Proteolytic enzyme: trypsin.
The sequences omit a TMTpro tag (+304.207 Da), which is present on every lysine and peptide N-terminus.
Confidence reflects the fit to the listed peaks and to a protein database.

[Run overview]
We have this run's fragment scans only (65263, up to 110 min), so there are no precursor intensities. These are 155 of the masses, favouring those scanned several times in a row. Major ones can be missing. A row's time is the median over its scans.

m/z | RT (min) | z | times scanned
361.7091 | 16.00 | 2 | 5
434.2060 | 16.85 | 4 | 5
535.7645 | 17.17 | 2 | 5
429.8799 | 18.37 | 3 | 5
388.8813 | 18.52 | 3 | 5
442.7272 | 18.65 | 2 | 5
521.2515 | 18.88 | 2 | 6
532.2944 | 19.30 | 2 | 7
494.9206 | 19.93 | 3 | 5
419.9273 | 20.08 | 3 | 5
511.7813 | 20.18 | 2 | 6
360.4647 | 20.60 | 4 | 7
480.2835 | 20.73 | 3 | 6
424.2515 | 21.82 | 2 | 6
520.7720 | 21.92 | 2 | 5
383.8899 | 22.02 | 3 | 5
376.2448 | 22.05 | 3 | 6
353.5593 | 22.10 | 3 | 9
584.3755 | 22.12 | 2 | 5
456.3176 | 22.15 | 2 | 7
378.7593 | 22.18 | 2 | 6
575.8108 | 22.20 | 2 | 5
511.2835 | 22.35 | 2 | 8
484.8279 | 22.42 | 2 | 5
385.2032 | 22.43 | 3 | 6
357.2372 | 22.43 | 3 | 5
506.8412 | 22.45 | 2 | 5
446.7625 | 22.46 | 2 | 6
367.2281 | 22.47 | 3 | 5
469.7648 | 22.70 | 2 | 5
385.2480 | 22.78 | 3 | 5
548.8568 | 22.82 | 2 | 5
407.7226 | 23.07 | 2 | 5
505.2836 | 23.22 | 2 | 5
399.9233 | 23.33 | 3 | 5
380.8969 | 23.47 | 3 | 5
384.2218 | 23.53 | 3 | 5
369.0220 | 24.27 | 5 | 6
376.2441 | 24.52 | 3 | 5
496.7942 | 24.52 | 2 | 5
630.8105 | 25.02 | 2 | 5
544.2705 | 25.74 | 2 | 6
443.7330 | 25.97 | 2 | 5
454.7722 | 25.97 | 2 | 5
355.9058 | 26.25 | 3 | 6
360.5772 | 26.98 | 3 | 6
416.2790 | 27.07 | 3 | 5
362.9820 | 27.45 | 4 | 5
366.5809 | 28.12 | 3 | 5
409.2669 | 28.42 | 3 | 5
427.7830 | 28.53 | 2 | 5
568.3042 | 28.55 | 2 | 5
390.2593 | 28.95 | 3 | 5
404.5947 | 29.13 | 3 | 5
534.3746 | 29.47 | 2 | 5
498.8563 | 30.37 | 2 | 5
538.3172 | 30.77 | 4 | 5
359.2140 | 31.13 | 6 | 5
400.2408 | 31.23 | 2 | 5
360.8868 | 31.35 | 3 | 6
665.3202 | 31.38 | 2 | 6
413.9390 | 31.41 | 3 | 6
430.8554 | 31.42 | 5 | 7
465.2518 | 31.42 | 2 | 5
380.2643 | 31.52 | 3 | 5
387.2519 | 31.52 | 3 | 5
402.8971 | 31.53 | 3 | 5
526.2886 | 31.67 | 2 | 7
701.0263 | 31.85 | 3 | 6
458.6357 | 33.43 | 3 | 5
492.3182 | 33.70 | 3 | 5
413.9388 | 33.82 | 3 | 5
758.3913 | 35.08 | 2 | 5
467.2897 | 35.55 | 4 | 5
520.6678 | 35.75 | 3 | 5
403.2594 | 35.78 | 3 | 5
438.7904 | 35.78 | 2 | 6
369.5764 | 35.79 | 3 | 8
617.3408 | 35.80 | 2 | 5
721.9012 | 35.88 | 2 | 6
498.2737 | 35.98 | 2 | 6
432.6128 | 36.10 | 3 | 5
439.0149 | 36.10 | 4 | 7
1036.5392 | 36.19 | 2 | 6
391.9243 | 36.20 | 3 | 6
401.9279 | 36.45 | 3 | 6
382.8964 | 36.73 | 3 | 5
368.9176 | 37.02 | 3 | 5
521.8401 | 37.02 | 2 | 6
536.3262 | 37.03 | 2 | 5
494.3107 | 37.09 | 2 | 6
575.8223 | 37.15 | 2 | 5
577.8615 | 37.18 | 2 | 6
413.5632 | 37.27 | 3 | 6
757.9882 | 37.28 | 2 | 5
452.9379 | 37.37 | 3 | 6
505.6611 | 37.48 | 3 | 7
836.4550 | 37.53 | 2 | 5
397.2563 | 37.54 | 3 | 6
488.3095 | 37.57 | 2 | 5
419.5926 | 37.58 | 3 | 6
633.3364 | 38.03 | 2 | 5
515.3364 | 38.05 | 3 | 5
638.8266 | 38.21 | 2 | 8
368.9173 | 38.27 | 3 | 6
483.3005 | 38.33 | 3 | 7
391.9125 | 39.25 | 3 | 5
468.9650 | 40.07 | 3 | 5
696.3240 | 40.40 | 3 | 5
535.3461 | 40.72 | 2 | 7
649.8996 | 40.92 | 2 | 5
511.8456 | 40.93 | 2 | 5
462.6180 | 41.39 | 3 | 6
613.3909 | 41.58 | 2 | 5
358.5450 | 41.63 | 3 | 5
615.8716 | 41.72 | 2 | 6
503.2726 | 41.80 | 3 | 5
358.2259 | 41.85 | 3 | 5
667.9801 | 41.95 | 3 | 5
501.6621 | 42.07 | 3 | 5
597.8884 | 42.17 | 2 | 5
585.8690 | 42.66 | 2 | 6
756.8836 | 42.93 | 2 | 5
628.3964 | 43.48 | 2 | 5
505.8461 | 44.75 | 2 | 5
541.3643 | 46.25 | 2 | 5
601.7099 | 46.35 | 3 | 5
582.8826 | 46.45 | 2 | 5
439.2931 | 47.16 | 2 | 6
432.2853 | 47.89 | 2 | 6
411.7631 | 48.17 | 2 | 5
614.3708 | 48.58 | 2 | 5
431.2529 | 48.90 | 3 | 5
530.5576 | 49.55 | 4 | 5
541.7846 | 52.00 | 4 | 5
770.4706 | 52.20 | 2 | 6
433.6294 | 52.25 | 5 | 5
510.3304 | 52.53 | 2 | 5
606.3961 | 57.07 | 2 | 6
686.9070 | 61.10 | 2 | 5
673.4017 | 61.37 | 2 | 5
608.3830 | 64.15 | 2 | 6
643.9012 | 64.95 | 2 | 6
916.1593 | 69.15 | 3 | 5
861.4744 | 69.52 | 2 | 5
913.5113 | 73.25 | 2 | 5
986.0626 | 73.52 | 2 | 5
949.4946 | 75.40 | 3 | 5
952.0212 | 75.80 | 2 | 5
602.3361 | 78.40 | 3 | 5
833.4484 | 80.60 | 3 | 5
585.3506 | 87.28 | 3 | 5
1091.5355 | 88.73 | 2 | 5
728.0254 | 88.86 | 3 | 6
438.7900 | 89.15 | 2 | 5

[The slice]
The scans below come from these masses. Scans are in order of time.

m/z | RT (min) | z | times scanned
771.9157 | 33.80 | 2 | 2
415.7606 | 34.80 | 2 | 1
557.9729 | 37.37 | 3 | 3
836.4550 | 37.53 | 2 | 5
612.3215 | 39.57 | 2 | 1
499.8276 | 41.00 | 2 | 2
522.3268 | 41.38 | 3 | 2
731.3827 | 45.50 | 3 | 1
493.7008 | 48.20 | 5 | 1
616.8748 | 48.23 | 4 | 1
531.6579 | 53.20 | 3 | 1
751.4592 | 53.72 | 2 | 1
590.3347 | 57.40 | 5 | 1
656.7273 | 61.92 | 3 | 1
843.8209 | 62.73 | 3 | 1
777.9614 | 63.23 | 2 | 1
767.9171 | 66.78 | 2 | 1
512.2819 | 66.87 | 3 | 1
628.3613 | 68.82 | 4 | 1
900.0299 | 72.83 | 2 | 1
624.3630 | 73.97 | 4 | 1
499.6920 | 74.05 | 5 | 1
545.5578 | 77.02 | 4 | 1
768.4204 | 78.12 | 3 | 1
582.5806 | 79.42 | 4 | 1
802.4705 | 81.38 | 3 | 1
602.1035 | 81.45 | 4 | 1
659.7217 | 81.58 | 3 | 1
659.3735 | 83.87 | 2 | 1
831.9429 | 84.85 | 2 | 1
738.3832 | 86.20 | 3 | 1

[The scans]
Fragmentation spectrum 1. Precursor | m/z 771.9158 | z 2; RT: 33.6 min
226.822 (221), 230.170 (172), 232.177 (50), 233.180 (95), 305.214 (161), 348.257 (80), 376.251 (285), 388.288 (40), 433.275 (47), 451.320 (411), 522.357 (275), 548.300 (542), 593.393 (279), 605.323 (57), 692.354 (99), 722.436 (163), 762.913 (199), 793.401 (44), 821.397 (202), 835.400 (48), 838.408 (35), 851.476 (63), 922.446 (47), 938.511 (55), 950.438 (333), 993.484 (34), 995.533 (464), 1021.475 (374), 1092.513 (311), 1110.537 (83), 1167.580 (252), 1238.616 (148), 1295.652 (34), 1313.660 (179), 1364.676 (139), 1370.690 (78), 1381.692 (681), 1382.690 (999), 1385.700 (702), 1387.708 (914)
Possible sequences: {"AGDGSEEAAK": "confident"}
Ion assignments: 305.214 -> intact tag; 348.257 -> a1; 376.251 -> b1; 433.275 -> b2; 451.320 -> y1; 522.357 -> y2; 548.300 -> b3; 593.393 -> y3; 605.323 -> b4; 692.354 -> b5; 722.436 -> y4; 762.913 -> prec-H2O 2+; 793.401 -> a6; 821.397 -> b6; 851.476 -> y5; 922.446 -> a7; 938.511 -> y6; 950.438 -> b7; 993.484 -> a8; 995.533 -> y7; 1021.475 -> b8; 1092.513 -> b9; 1167.580 -> y9

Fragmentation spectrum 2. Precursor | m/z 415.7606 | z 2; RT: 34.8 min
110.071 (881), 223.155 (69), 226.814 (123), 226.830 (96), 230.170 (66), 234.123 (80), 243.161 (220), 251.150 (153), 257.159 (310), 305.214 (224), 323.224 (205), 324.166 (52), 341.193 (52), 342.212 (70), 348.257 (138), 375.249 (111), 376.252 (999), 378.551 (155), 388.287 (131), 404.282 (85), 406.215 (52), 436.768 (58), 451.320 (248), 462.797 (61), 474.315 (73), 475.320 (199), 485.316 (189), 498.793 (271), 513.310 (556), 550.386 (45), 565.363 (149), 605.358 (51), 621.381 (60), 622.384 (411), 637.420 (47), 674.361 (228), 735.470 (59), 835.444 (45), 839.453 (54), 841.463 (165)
Possible sequences: no confident match

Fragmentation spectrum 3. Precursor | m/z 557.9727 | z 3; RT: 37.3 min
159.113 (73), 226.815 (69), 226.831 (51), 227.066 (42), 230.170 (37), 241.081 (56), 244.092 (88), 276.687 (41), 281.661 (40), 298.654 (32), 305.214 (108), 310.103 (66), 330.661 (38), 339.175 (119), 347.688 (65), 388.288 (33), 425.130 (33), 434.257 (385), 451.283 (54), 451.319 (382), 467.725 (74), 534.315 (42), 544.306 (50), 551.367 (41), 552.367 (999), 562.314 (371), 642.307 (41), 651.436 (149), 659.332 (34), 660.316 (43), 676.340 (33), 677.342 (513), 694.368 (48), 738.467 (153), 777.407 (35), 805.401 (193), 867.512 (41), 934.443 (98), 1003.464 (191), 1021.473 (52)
Possible sequences: {"EQDQESVTK": "confident"}
Ion assignments: 244.092 -> internal-QD; 276.687 -> y2 2+; 305.214 -> intact tag; 434.257 -> b1; 451.319 -> y1; 534.315 -> a2; 544.306 -> b2-H2O; 552.367 -> y2; 562.314 -> b2; 651.436 -> y3; 659.332 -> b3-H2O; 660.316 -> b3-NH3; 677.342 -> b3; 738.467 -> y4; 777.407 -> a4; 805.401 -> b4; 867.512 -> y5; 934.443 -> b5; 1003.464 -> b6-H2O; 1021.473 -> b6

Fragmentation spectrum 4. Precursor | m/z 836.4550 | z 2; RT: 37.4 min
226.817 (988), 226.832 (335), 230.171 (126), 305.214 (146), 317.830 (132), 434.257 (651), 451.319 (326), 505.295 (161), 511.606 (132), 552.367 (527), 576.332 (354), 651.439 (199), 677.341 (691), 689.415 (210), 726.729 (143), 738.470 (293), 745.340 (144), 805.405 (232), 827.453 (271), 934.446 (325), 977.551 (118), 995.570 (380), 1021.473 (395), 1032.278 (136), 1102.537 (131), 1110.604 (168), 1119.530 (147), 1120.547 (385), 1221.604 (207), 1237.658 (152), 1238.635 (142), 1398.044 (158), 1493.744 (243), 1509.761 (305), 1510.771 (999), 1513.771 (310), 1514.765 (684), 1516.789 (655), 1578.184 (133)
Same neutral mass as scan 3, in a different charge state and at about the same time. Recurring here: scan 3's b3, b4, b5, b6, y1, y2, y3 and y4.
Possible sequences: {"EQDQESVTK": "confident"}
Ion assignments: 305.214 -> intact tag; 434.257 -> b1; 451.319 -> y1; 552.367 -> y2; 651.439 -> y3; 677.341 -> b3; 738.470 -> y4; 805.405 -> b4; 827.453 -> prec-H2O 2+; 934.446 -> b5; 977.551 -> y6-H2O; 995.570 -> y6; 1021.473 -> b6; 1102.537 -> b7-H2O; 1110.604 -> y7; 1120.547 -> b7; 1221.604 -> b8; 1238.635 -> y8

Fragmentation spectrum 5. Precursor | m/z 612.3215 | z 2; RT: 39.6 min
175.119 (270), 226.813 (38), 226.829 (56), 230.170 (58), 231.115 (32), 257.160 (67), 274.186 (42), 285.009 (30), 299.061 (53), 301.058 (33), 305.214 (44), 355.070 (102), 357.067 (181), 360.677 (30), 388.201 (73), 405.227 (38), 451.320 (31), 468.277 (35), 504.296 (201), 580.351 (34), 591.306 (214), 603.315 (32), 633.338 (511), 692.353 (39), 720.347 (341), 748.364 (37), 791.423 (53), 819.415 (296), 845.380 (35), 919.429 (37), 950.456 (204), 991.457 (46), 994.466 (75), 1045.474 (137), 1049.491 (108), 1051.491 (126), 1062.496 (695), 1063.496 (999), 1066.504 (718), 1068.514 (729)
Possible sequences: {"GNDEVMVR": "confident"}
Ion assignments: 175.119 -> y1; 257.160 -> y2-NH3; 274.186 -> y2; 305.214 -> intact tag; 388.201 -> y3-NH3; 405.227 -> y3; 504.296 -> y4; 591.306 -> b3; 603.315 -> prec-H2O 2+; 633.338 -> y5; 692.353 -> a4; 720.347 -> b4; 748.364 -> y6; 791.423 -> a5; 819.415 -> b5; 845.380 -> y7-NH3; 950.456 -> b6

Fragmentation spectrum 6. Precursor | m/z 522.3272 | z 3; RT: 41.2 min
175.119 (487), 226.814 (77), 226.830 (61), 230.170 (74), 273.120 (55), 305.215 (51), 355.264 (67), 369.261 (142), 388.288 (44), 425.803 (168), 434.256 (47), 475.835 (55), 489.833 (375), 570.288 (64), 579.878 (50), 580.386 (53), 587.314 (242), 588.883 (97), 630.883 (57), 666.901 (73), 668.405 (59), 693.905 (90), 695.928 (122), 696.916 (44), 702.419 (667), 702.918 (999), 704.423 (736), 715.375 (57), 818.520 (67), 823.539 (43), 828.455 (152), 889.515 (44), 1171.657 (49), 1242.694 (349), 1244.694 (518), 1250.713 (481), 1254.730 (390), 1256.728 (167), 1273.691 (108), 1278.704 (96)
Possible sequences: {"KIQPTVDR": "confident"}
Ion assignments: 175.119 -> y1; 273.120 -> y2-NH3; 305.215 -> intact tag; 369.261 -> b1 2+; 425.803 -> b2 2+; 489.833 -> b3 2+; 570.288 -> y5-NH3; 579.878 -> b5-H2O 2+; 587.314 -> y5; 588.883 -> b5 2+; 695.928 -> b7 2+; 715.375 -> y6; 828.455 -> y7

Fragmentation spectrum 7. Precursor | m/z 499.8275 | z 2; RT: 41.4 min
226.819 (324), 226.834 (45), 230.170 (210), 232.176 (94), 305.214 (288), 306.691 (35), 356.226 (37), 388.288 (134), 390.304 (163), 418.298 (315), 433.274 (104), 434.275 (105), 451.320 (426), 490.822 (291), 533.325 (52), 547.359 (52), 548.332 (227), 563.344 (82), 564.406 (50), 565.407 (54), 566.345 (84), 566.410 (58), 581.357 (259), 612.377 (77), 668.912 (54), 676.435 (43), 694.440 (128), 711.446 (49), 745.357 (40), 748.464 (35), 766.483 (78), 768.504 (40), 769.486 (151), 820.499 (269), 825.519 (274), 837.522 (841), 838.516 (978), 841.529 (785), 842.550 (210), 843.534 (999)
Possible sequences: unknown

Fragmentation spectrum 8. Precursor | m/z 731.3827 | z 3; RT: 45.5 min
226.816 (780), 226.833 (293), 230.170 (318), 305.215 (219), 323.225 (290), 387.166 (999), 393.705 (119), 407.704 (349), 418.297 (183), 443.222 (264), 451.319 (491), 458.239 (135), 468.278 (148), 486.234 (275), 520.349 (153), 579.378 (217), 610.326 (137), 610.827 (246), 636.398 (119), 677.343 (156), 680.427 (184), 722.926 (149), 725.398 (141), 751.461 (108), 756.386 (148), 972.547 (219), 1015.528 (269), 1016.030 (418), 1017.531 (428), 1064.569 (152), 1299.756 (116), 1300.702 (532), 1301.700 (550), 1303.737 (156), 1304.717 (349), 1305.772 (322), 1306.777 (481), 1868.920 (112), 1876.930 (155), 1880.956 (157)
Possible sequences: {"QEDHAIEPGAQEMK as its M+1 isotope": "likely"}
Ion assignments: 305.215 -> intact tag; 407.704 -> b4 2+; 443.222 -> b5 2+; 451.319 -> y1; 677.343 -> b3; 1064.569 -> y7

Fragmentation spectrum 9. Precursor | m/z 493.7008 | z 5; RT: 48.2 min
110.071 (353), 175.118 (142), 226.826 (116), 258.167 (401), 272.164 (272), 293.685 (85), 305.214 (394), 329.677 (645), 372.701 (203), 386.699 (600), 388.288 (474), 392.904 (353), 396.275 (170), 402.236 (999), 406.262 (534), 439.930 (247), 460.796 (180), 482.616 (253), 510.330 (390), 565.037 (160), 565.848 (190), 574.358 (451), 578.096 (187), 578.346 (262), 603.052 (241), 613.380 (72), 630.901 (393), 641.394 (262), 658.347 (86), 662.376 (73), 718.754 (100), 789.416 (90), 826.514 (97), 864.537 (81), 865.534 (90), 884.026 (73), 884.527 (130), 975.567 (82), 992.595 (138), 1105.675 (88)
Possible sequences: {"THDNKLQVEAIKR": "confident"}
Ion assignments: 110.071 -> imm(H); 175.118 -> y1; 272.164 -> b2 2+; 305.214 -> intact tag; 329.677 -> b3 2+; 386.699 -> b4 2+; 396.275 -> y4 2+; 402.236 -> b5 3+; 406.262 -> b1; 439.930 -> b6 3+; 460.796 -> y5 2+; 482.616 -> b7 3+; 510.330 -> y6 2+; 565.037 -> y9 3+; 565.848 -> y7-NH3 2+; 574.358 -> y7 2+; 603.052 -> y10 3+; 630.901 -> y8 2+; 641.394 -> y11 3+; 658.347 -> b3; 662.376 -> internal-DNK

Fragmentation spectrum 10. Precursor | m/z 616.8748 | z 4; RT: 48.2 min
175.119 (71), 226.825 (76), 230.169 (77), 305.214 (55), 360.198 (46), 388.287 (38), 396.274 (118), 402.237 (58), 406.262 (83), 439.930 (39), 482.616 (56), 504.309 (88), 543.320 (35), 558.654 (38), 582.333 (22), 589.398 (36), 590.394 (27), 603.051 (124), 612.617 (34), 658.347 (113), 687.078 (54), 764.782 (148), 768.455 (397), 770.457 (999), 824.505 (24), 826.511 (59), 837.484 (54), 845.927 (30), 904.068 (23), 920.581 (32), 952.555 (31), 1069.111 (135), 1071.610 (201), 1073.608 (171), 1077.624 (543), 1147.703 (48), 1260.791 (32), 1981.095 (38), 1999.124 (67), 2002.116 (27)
The same neutral mass as scan 9, in a different charge state and at about the same time. Shared peaks include that scan's b1, b3, b5 3+, b6 3+, b7 3+, y1, y4 2+ and y10 3+.
Possible sequences: {"THDNKLQVEAIKR": "confident"}
Ion assignments: 175.119 -> y1; 305.214 -> intact tag; 396.274 -> y4 2+; 402.237 -> b5 3+; 406.262 -> b1; 439.930 -> b6 3+; 482.616 -> b7 3+; 543.320 -> b2; 558.654 -> b9 3+; 582.333 -> b10 3+; 590.394 -> y2-NH3; 603.051 -> y10 3+; 612.617 -> prec-NH3 4+; 658.347 -> b3; 687.078 -> y12 3+; 837.484 -> b9 2+; 904.068 -> y10 2+; 920.581 -> y5; 1147.703 -> y7; 1260.791 -> y8

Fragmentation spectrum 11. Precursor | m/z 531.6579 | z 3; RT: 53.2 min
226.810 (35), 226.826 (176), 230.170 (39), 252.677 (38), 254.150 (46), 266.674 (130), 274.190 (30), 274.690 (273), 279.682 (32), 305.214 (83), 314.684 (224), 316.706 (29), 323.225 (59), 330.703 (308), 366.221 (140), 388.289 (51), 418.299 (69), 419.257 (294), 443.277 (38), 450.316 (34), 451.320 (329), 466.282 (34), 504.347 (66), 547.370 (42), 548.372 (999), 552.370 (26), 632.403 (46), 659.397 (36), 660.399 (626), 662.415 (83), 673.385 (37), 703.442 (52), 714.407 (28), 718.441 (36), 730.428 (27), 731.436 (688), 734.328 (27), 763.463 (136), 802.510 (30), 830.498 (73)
Possible sequences: {"GGLQAVTNPK": "confident"}
Ion assignments: 274.690 -> y2 2+; 305.214 -> intact tag; 419.257 -> b2; 451.320 -> y1; 504.347 -> a3; 548.372 -> y2; 632.403 -> a4; 660.399 -> b4; 662.415 -> y3; 703.442 -> a5; 714.407 -> b5-NH3; 731.436 -> b5; 763.463 -> y4; 802.510 -> a6; 830.498 -> b6

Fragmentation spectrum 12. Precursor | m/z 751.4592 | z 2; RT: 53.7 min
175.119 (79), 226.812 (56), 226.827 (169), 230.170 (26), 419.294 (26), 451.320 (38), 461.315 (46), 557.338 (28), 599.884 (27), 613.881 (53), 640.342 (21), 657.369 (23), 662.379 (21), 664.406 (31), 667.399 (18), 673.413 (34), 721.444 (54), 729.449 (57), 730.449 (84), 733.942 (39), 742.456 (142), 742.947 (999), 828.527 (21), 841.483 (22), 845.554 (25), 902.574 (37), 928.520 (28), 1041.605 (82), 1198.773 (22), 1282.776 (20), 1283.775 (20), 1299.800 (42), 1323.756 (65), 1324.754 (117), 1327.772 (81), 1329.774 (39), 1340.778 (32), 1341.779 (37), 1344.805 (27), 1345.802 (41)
Possible sequences: {"RLSALGPGGLTR": "possible", "RISALGPGGLTR": "possible"}
These differ only by I and L, which have the same mass.
Ion assignments, taking the likeliest candidate: 175.119 -> y1; 461.315 -> b1; 557.338 -> b9 2+; 613.881 -> b10 2+; 640.342 -> y7-NH3; 657.369 -> y7; 664.406 -> b11 2+; 742.456 -> prec-H2O 2+; 742.947 -> prec-NH3 2+; 828.527 -> b5-NH3; 841.483 -> y9; 845.554 -> b5; 902.574 -> b6; 928.520 -> y10; 1041.605 -> y11

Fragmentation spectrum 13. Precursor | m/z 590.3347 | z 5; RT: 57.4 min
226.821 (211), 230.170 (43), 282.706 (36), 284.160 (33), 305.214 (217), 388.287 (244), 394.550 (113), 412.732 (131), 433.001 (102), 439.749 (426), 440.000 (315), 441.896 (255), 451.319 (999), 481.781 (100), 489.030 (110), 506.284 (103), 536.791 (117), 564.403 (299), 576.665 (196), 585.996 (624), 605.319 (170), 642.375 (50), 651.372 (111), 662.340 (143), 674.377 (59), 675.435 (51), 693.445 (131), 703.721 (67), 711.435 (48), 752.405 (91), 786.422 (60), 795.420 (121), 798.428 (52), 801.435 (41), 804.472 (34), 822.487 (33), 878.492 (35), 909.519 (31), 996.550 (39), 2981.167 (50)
Possible sequences: {"TRFDFTHNKPVSSEEIK": "confident"}
Ion assignments: 282.706 -> y2 2+; 284.160 -> internal-PVS; 305.214 -> intact tag; 412.732 -> b4 2+; 441.896 -> b8 3+; 451.319 -> y1; 536.791 -> b6 2+; 564.403 -> y2; 585.996 -> b9 3+; 605.319 -> b7 2+; 651.372 -> b11 3+; 662.340 -> b8 2+; 675.435 -> y3-H2O; 693.445 -> y3; 752.405 -> b14 3+; 795.420 -> b15 3+; 804.472 -> y4-H2O; 822.487 -> y4; 878.492 -> b9 2+; 909.519 -> y5; 996.550 -> y6

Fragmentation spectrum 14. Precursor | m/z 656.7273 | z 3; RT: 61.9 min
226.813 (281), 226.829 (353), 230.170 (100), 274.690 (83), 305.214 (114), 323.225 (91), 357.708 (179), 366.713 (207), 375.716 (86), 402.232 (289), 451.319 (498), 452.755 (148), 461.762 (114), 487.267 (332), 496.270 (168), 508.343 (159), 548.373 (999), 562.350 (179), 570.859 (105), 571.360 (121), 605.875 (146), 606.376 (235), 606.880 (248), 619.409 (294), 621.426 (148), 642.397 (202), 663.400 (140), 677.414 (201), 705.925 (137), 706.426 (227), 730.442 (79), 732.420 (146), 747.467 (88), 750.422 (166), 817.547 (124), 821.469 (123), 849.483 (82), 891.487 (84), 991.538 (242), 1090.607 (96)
Possible sequences: {"ASVTSATSVIQAPK": "confident"}
Ion assignments: 274.690 -> y2 2+; 305.214 -> intact tag; 451.319 -> y1; 548.373 -> y2; 562.350 -> b3; 619.409 -> y3; 663.400 -> b4; 730.442 -> y4-NH3; 732.420 -> b5-H2O; 747.467 -> y4; 821.469 -> b6; 991.538 -> b8-H2O; 1090.607 -> b9-H2O

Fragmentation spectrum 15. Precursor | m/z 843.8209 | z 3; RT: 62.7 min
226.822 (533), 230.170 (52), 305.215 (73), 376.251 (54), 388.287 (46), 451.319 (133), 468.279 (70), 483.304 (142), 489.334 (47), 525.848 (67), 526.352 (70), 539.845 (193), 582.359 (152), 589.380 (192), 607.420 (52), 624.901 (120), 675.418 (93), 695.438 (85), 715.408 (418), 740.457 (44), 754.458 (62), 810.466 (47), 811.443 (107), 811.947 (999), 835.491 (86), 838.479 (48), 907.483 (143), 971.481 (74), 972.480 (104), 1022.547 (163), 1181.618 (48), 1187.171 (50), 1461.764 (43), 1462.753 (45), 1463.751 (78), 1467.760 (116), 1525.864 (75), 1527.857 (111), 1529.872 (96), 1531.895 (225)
Possible sequences: {"KGGNIVATGTPDDIMK": "confident"}
Ion assignments: 305.215 -> intact tag; 451.319 -> y1; 483.304 -> b4 2+; 539.845 -> b5 2+; 582.359 -> y2; 589.380 -> b6 2+; 624.901 -> b7 2+; 675.418 -> b8 2+; 695.438 -> y3; 754.458 -> b10 2+; 810.466 -> y4; 907.483 -> y5-H2O; 1022.547 -> y6

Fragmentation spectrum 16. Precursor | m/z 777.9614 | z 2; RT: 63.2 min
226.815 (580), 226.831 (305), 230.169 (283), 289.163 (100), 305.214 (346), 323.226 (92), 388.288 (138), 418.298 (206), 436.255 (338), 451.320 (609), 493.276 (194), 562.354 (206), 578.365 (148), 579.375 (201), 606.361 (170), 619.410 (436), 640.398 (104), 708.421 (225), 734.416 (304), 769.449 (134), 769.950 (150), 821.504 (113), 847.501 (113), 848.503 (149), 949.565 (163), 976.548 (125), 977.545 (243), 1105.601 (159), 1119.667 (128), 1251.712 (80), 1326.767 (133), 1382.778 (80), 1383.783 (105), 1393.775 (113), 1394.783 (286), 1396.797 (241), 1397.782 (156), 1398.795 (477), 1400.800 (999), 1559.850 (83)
Possible sequences: {"MGIQLEQK": "confident"}
Ion assignments: 305.214 -> intact tag; 436.255 -> b1; 451.320 -> y1; 493.276 -> b2; 562.354 -> y2-NH3; 578.365 -> a3; 579.375 -> y2; 606.361 -> b3; 708.421 -> y3; 734.416 -> b4; 769.449 -> prec-NH3 2+; 769.950 -> prec-NH3 2+ iso1; 821.504 -> y4; 847.501 -> b5; 949.565 -> y5; 976.548 -> b6; 1119.667 -> y7

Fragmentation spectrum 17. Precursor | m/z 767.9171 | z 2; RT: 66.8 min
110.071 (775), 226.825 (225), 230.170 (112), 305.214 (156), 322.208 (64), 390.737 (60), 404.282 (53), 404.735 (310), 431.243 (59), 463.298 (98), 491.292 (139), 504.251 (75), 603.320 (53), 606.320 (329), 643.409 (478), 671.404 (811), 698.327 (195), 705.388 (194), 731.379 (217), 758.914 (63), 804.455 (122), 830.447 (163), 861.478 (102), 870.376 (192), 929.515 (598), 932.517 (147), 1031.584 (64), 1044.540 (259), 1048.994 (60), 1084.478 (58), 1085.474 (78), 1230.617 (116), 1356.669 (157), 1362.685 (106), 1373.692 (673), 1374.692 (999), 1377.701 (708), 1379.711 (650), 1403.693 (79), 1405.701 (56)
Possible sequences: {"WDVVGAVGNTGR": "confident"}
Ion assignments: 305.214 -> intact tag; 463.298 -> a1; 491.292 -> b1; 504.251 -> y5; 603.320 -> y6; 606.320 -> b2; 705.388 -> b3; 731.379 -> y8; 758.914 -> prec-H2O 2+; 804.455 -> b4; 830.447 -> y9; 861.478 -> b5; 929.515 -> y10; 932.517 -> b6; 1031.584 -> b7; 1044.540 -> y11

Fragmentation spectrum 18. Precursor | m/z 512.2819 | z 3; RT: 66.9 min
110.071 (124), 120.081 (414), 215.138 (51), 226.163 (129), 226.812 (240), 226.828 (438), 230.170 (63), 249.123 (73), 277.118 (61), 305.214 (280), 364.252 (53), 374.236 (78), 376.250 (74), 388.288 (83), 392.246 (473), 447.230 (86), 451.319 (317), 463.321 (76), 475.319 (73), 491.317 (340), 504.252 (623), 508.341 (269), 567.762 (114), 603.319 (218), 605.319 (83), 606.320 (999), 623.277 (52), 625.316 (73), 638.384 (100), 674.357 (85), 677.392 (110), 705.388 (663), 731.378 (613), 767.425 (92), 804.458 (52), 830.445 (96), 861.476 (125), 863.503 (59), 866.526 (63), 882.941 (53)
Same neutral mass as scan 17, in a different charge state and at about the same time. Shared peaks include scan 17's b2, b3, b4, b5, y5, y6, y8 and y9.
Possible sequences: {"WDVVGAVGNTGR": "confident"}
Ion assignments: 305.214 -> intact tag; 447.230 -> y4; 504.252 -> y5; 603.319 -> y6; 606.320 -> b2; 674.357 -> y7; 677.392 -> a3; 705.388 -> b3; 731.378 -> y8; 804.458 -> b4; 830.445 -> y9; 861.476 -> b5

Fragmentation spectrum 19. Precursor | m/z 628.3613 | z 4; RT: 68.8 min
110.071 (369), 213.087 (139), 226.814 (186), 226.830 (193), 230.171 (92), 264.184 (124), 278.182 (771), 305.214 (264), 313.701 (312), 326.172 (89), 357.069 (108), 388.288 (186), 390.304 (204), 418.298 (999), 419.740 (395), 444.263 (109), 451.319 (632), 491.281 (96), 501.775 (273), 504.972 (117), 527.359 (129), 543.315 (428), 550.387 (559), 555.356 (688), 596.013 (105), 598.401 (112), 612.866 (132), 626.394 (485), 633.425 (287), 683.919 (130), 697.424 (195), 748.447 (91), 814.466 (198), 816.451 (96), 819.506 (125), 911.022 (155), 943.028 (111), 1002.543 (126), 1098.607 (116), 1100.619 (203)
Possible sequences: {"IHAPDLEKDWM[+15.9949]VK": "confident"}
Ion assignments: 110.071 -> imm(H); 213.087 -> internal-PD; 278.182 -> b2 2+; 305.214 -> intact tag; 313.701 -> b3 2+; 326.172 -> internal-PDL; 390.304 -> a1; 418.298 -> b1; 419.740 -> b5 2+; 451.319 -> y1; 504.972 -> b8 3+; 527.359 -> a2; 543.315 -> b9 3+; 550.387 -> y2; 555.356 -> b2; 598.401 -> a3; 626.394 -> b3; 633.425 -> y3-CH4SO; 697.424 -> y3; 748.447 -> b8-NH3 2+; 814.466 -> b9 2+; 819.506 -> y4-CH4SO; 911.022 -> y10-CH4SO 2+; 943.028 -> y10 2+; 1002.543 -> internal-PDLEKD

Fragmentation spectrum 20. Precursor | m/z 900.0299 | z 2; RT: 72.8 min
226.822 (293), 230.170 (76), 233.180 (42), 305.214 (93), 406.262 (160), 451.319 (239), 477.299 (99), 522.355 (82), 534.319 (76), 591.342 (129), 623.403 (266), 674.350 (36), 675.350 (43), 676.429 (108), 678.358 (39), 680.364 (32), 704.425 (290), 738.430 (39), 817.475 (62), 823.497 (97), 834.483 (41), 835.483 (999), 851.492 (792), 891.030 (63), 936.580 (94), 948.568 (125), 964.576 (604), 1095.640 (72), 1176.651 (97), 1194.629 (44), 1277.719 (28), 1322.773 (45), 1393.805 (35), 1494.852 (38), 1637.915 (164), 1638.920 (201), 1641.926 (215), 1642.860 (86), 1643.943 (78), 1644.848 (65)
Possible sequences: {"TAGGLFIPDTAK": "confident"}
Ion assignments: 305.214 -> intact tag; 406.262 -> b1; 451.319 -> y1; 477.299 -> b2; 522.355 -> y2; 534.319 -> b3; 591.342 -> b4; 623.403 -> y3; 676.429 -> a5; 704.425 -> b5; 738.430 -> y4; 817.475 -> y5-H2O; 823.497 -> a6; 835.483 -> y5; 851.492 -> b6; 891.030 -> prec-H2O 2+; 936.580 -> a7; 948.568 -> y6; 964.576 -> b7; 1095.640 -> y7; 1176.651 -> b9; 1322.773 -> y10; 1393.805 -> y11

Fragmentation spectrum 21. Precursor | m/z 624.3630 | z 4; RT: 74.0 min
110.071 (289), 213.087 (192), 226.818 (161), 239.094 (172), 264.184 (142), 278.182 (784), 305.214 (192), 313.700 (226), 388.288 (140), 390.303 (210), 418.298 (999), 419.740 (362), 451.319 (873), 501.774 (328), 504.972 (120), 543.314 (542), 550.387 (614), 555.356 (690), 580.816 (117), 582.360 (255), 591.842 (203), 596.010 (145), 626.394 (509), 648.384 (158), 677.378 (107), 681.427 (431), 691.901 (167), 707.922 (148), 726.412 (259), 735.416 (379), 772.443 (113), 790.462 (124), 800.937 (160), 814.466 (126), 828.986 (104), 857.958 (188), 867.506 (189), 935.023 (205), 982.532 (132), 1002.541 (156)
Against scan 19, this peptide measures about 15.99 Da lighter. Recurring here: that scan's b3, b3 2+, b5 2+, b8 3+, b9 2+, b9 3+, y1 and y2. Moved by the same mass, divided by the ion's charge: that scan's y3 to 681.427, y10 2+ to 935.023.
Possible sequences: {"IHAPDLEKDWMVK": "confident"}
Ion assignments: 110.071 -> imm(H); 213.087 -> internal-PD; 278.182 -> b2 2+; 305.214 -> intact tag; 313.700 -> b3 2+; 390.303 -> a1; 418.298 -> b1; 419.740 -> b5 2+; 451.319 -> y1; 504.972 -> b8 3+; 543.314 -> b9 3+; 550.387 -> y2; 555.356 -> b2; 626.394 -> b3; 677.378 -> internal-EKD; 681.427 -> y3; 707.922 -> y6 2+; 772.443 -> y7 2+; 790.462 -> internal-DLEK; 814.466 -> b9 2+; 828.986 -> y8 2+; 867.506 -> y4; 935.023 -> y10 2+; 982.532 -> y5; 1002.541 -> internal-PDLEKD

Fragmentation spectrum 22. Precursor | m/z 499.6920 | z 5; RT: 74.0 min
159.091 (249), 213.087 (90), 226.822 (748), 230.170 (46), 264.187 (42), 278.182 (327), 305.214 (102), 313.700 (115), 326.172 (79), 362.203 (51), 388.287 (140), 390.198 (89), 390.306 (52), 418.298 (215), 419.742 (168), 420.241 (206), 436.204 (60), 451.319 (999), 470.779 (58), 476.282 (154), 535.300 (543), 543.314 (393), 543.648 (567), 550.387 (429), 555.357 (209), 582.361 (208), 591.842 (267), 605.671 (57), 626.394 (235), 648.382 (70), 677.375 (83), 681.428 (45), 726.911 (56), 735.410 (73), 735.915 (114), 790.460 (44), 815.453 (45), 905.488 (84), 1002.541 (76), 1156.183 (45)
Same neutral mass as scan 21, in a different charge state and at about the same time. Recurring here: scan 21's b2 2+, b3, b3 2+, b5 2+, b9 3+, y1, y2 and y3.
Possible sequences: {"IHAPDLEKDWMVK": "confident"}
Ion assignments: 159.091 -> imm(W); 213.087 -> internal-PD; 278.182 -> b2 2+; 305.214 -> intact tag; 313.700 -> b3 2+; 326.172 -> internal-PDL; 390.306 -> a1; 418.298 -> b1; 419.742 -> b5 2+; 451.319 -> y1; 476.282 -> b6 2+; 543.314 -> b9 3+; 543.648 -> b9 3+ iso1; 550.387 -> y2; 555.357 -> b2; 626.394 -> b3; 677.375 -> internal-EKD; 681.428 -> y3; 790.460 -> internal-DLEK; 1002.541 -> internal-PDLEKD

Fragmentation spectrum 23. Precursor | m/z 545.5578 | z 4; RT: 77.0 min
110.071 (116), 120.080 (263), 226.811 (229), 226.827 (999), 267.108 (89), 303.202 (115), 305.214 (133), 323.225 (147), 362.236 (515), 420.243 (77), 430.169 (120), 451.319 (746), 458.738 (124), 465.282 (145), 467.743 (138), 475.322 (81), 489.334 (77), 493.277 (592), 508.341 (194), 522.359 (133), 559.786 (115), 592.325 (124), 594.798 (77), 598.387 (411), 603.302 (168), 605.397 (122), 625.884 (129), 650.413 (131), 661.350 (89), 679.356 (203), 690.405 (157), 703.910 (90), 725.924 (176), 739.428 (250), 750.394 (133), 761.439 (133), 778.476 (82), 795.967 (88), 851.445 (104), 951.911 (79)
Possible sequences: {"DATSATTTTSLGGLFK": "probable"}
Ion assignments: 120.080 -> imm(F); 305.214 -> intact tag; 420.243 -> b1; 451.319 -> y1; 592.325 -> b3; 598.387 -> y2; 661.350 -> b4-H2O; 679.356 -> b4; 750.394 -> b5; 851.445 -> b6

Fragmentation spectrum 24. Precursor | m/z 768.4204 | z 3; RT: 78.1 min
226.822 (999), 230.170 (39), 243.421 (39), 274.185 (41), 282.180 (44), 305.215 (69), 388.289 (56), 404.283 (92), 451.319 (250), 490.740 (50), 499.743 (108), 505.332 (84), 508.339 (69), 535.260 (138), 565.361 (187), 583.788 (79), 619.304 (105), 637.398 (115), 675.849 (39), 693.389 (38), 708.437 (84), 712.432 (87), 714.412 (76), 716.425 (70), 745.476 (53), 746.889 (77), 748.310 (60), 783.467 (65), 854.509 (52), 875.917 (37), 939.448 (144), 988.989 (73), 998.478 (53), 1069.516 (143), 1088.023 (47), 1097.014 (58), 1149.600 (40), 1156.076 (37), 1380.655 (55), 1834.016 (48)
Possible sequences: {"ATGTSEM[+15.9949]APALVAAFGGK": "probable"}
Ion assignments: 282.180 -> internal-PAL; 305.215 -> intact tag; 451.319 -> y1; 508.339 -> y2; 565.361 -> y3; 712.432 -> y4; 783.467 -> y5; 854.509 -> y6; 998.478 -> b7; 1069.516 -> b8

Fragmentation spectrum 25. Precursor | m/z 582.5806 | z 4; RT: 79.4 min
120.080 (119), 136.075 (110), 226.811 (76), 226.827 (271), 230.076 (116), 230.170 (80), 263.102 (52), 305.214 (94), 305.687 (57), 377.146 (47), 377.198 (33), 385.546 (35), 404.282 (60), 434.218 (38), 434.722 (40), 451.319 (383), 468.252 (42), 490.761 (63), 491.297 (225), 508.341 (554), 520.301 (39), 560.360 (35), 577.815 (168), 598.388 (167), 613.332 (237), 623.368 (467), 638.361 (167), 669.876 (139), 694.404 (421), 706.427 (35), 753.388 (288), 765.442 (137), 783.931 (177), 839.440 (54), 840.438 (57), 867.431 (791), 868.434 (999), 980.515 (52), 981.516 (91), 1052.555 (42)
Possible sequences: {"VGGHRLDDAIIDYFK": "confident"}
Ion assignments: 120.080 -> imm(F); 136.075 -> imm(Y); 305.214 -> intact tag; 385.546 -> b8 3+; 404.282 -> b1; 451.319 -> y1; 520.301 -> b7 2+; 577.815 -> b8 2+; 598.388 -> y2; 613.332 -> b9 2+; 669.876 -> b10 2+; 783.931 -> b12 2+

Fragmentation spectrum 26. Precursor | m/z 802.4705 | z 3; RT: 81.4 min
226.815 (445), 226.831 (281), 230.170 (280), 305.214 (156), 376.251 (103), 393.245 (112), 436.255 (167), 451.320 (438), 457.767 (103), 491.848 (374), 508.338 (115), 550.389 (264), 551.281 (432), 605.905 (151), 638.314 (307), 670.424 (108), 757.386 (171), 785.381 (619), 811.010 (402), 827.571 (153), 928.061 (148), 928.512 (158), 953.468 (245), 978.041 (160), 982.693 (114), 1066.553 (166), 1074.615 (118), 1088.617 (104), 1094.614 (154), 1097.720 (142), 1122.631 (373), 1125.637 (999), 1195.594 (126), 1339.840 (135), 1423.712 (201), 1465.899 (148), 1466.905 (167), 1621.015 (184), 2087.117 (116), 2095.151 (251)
Possible sequences: {"MDSFPAIEIDKVK": "confident"}
Ion assignments: 305.214 -> intact tag; 436.255 -> b1; 451.320 -> y1; 491.848 -> y3 2+; 550.389 -> y2; 551.281 -> b2; 605.905 -> y5 2+; 638.314 -> b3; 670.424 -> y6 2+; 757.386 -> a4; 785.381 -> b4; 811.010 -> y9 2+; 928.061 -> y11 2+; 928.512 -> b11 2+; 953.468 -> b6; 978.041 -> b12 2+; 982.693 -> y3; 1066.553 -> b7; 1097.720 -> y4; 1195.594 -> b8; 1339.840 -> y6; 1423.712 -> b10; 1621.015 -> y9

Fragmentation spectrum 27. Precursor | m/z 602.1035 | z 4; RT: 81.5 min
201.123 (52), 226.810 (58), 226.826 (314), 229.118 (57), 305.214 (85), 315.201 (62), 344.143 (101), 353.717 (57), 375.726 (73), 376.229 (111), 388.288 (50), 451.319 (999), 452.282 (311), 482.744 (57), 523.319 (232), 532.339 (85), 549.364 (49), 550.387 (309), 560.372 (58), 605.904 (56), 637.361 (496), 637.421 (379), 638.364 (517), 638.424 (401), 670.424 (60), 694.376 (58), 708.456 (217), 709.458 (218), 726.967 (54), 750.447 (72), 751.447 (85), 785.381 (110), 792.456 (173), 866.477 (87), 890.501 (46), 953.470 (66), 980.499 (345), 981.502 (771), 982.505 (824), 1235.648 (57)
The same neutral mass as scan 26, in a different charge state and at about the same time. The peaks in common include scan 26's b4, b6, y1, y2, y5 2+ and y6 2+.
Possible sequences: {"MDSFPAIEIDKVK": "confident"}
Ion assignments: 305.214 -> intact tag; 451.319 -> y1; 549.364 -> y4 2+; 550.387 -> y2; 605.904 -> y5 2+; 670.424 -> y6 2+; 726.967 -> y7 2+; 785.381 -> b4; 953.470 -> b6
Probably co-isolated: FANLDDLASVK (3+, m/z 601.02): 523.319 -> b2; 637.361 -> b3; 637.421 -> y3; 708.456 -> y4; 750.447 -> b4; 980.499 -> b6

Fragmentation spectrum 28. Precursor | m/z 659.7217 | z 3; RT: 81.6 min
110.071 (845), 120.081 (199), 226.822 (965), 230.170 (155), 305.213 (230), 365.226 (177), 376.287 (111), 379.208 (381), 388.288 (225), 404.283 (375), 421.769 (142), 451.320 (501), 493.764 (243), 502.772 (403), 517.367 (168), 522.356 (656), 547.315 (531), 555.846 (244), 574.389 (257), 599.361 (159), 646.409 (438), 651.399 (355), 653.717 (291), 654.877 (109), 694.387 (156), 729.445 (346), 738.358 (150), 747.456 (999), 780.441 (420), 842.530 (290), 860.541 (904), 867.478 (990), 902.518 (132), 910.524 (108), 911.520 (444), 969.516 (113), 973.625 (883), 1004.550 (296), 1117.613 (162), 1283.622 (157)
Possible sequences: {"VLETILHSEQ[+0.9840]AK": "confident"}
Ion assignments: 110.071 -> imm(H); 305.213 -> intact tag; 376.287 -> a1; 404.283 -> b1; 451.320 -> y1; 493.764 -> y6-H2O 2+; 502.772 -> y6 2+; 517.367 -> b2; 522.356 -> y2; 555.846 -> b7 2+; 599.361 -> b8 2+; 646.409 -> b3; 651.399 -> y3; 653.717 -> prec-H2O 3+; 654.877 -> b9-H2O 2+; 729.445 -> b4-H2O; 747.456 -> b4; 780.441 -> y4; 842.530 -> b5-H2O; 860.541 -> b5; 867.478 -> y5; 973.625 -> b6; 1117.613 -> y7

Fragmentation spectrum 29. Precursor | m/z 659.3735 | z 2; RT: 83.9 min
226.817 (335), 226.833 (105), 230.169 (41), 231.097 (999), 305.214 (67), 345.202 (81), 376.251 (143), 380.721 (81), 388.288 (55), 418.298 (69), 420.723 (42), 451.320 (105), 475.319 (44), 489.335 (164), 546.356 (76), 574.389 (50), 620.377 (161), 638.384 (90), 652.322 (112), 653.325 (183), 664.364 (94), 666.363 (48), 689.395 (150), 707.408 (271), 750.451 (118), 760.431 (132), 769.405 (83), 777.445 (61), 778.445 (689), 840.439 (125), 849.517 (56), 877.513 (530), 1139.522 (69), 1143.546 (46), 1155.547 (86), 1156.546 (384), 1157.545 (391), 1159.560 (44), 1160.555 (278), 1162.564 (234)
Possible sequences: {"ALMSAVPIPD": "confident"}
Ion assignments: 231.097 -> y2; 305.214 -> intact tag; 376.251 -> b1; 489.335 -> b2; 620.377 -> b3; 689.395 -> b4-H2O; 707.408 -> b4; 750.451 -> a5; 760.431 -> b5-H2O; 778.445 -> b5; 849.517 -> a6; 877.513 -> b6

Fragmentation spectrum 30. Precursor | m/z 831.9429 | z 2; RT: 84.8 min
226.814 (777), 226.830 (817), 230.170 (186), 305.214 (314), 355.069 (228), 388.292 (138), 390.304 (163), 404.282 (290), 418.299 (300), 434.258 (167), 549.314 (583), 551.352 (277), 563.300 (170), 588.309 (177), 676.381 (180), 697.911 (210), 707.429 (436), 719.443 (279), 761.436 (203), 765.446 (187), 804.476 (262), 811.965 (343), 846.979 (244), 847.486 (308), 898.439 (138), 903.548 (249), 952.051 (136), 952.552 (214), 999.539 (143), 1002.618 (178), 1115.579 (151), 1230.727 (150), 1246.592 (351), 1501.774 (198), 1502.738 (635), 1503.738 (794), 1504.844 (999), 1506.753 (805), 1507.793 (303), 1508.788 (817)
Possible sequences: {"IAFEYADQVFR": "probable"}
Ion assignments: 305.214 -> intact tag; 390.304 -> a1; 418.299 -> b1; 549.314 -> y4; 765.446 -> b4; 898.439 -> y7; 999.539 -> b6

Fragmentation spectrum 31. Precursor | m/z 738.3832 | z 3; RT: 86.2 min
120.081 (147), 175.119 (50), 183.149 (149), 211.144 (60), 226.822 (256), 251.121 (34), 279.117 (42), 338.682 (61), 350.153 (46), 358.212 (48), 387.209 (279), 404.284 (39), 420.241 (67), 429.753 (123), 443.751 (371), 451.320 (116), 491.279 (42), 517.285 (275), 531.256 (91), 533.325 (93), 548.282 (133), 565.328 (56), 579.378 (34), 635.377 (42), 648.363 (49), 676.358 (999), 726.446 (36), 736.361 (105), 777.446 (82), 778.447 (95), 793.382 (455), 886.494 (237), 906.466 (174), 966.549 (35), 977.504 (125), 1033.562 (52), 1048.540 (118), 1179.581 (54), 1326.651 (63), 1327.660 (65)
Possible sequences: {"ADGQPIFMAAIGSTPFER as its M+1 isotope": "confident"}
Ion assignments: 120.081 -> imm(F); 175.119 -> y1; 183.149 -> internal-PI-CO; 211.144 -> internal-PI; 251.121 -> internal-FM-CO; 279.117 -> internal-FM; 350.153 -> internal-FMA; 358.212 -> internal-PIF; 491.279 -> b2; 531.256 -> y4-NH3; 548.282 -> y4; 648.363 -> a4; 676.358 -> b4; 736.361 -> y6; 793.382 -> y7; 886.494 -> b6; 906.466 -> y8; 977.504 -> y9; 1033.562 -> b7; 1048.540 -> y10; 1179.581 -> y11; 1326.651 -> y12; 1327.660 -> y12 iso1

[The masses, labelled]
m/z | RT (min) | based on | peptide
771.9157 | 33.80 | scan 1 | AGDGSEEAAK
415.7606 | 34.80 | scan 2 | unknown
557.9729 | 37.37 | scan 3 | EQDQESVTK
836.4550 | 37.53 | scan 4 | EQDQESVTK
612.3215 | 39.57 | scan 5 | GNDEVMVR
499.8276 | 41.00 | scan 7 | unknown
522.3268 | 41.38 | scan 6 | KIQPTVDR
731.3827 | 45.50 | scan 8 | QEDHAIEPGAQEMK as its M+1 isotope (uncertain)
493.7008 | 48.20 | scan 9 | THDNKLQVEAIKR
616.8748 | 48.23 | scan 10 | THDNKLQVEAIKR
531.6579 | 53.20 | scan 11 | GGLQAVTNPK
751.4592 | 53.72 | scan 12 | RLSALGPGGLTR (I or L uncertain)
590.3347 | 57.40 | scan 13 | TRFDFTHNKPVSSEEIK
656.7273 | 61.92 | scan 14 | ASVTSATSVIQAPK
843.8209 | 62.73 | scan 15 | KGGNIVATGTPDDIMK
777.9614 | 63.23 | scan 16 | MGIQLEQK
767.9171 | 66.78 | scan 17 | WDVVGAVGNTGR
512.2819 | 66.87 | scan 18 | WDVVGAVGNTGR
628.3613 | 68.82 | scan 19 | IHAPDLEKDWM[+15.9949]VK
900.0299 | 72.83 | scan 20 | TAGGLFIPDTAK
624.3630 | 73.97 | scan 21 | IHAPDLEKDWMVK
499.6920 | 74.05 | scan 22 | IHAPDLEKDWMVK
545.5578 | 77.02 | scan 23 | DATSATTTTSLGGLFK
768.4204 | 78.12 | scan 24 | ATGTSEM[+15.9949]APALVAAFGGK
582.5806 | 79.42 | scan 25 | VGGHRLDDAIIDYFK
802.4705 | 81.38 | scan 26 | MDSFPAIEIDKVK
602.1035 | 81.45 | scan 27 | MDSFPAIEIDKVK
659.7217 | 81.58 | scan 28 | VLETILHSEQ[+0.9840]AK
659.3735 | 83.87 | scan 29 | ALMSAVPIPD
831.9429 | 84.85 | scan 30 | IAFEYADQVFR
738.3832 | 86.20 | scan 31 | ADGQPIFMAAIGSTPFER as its M+1 isotope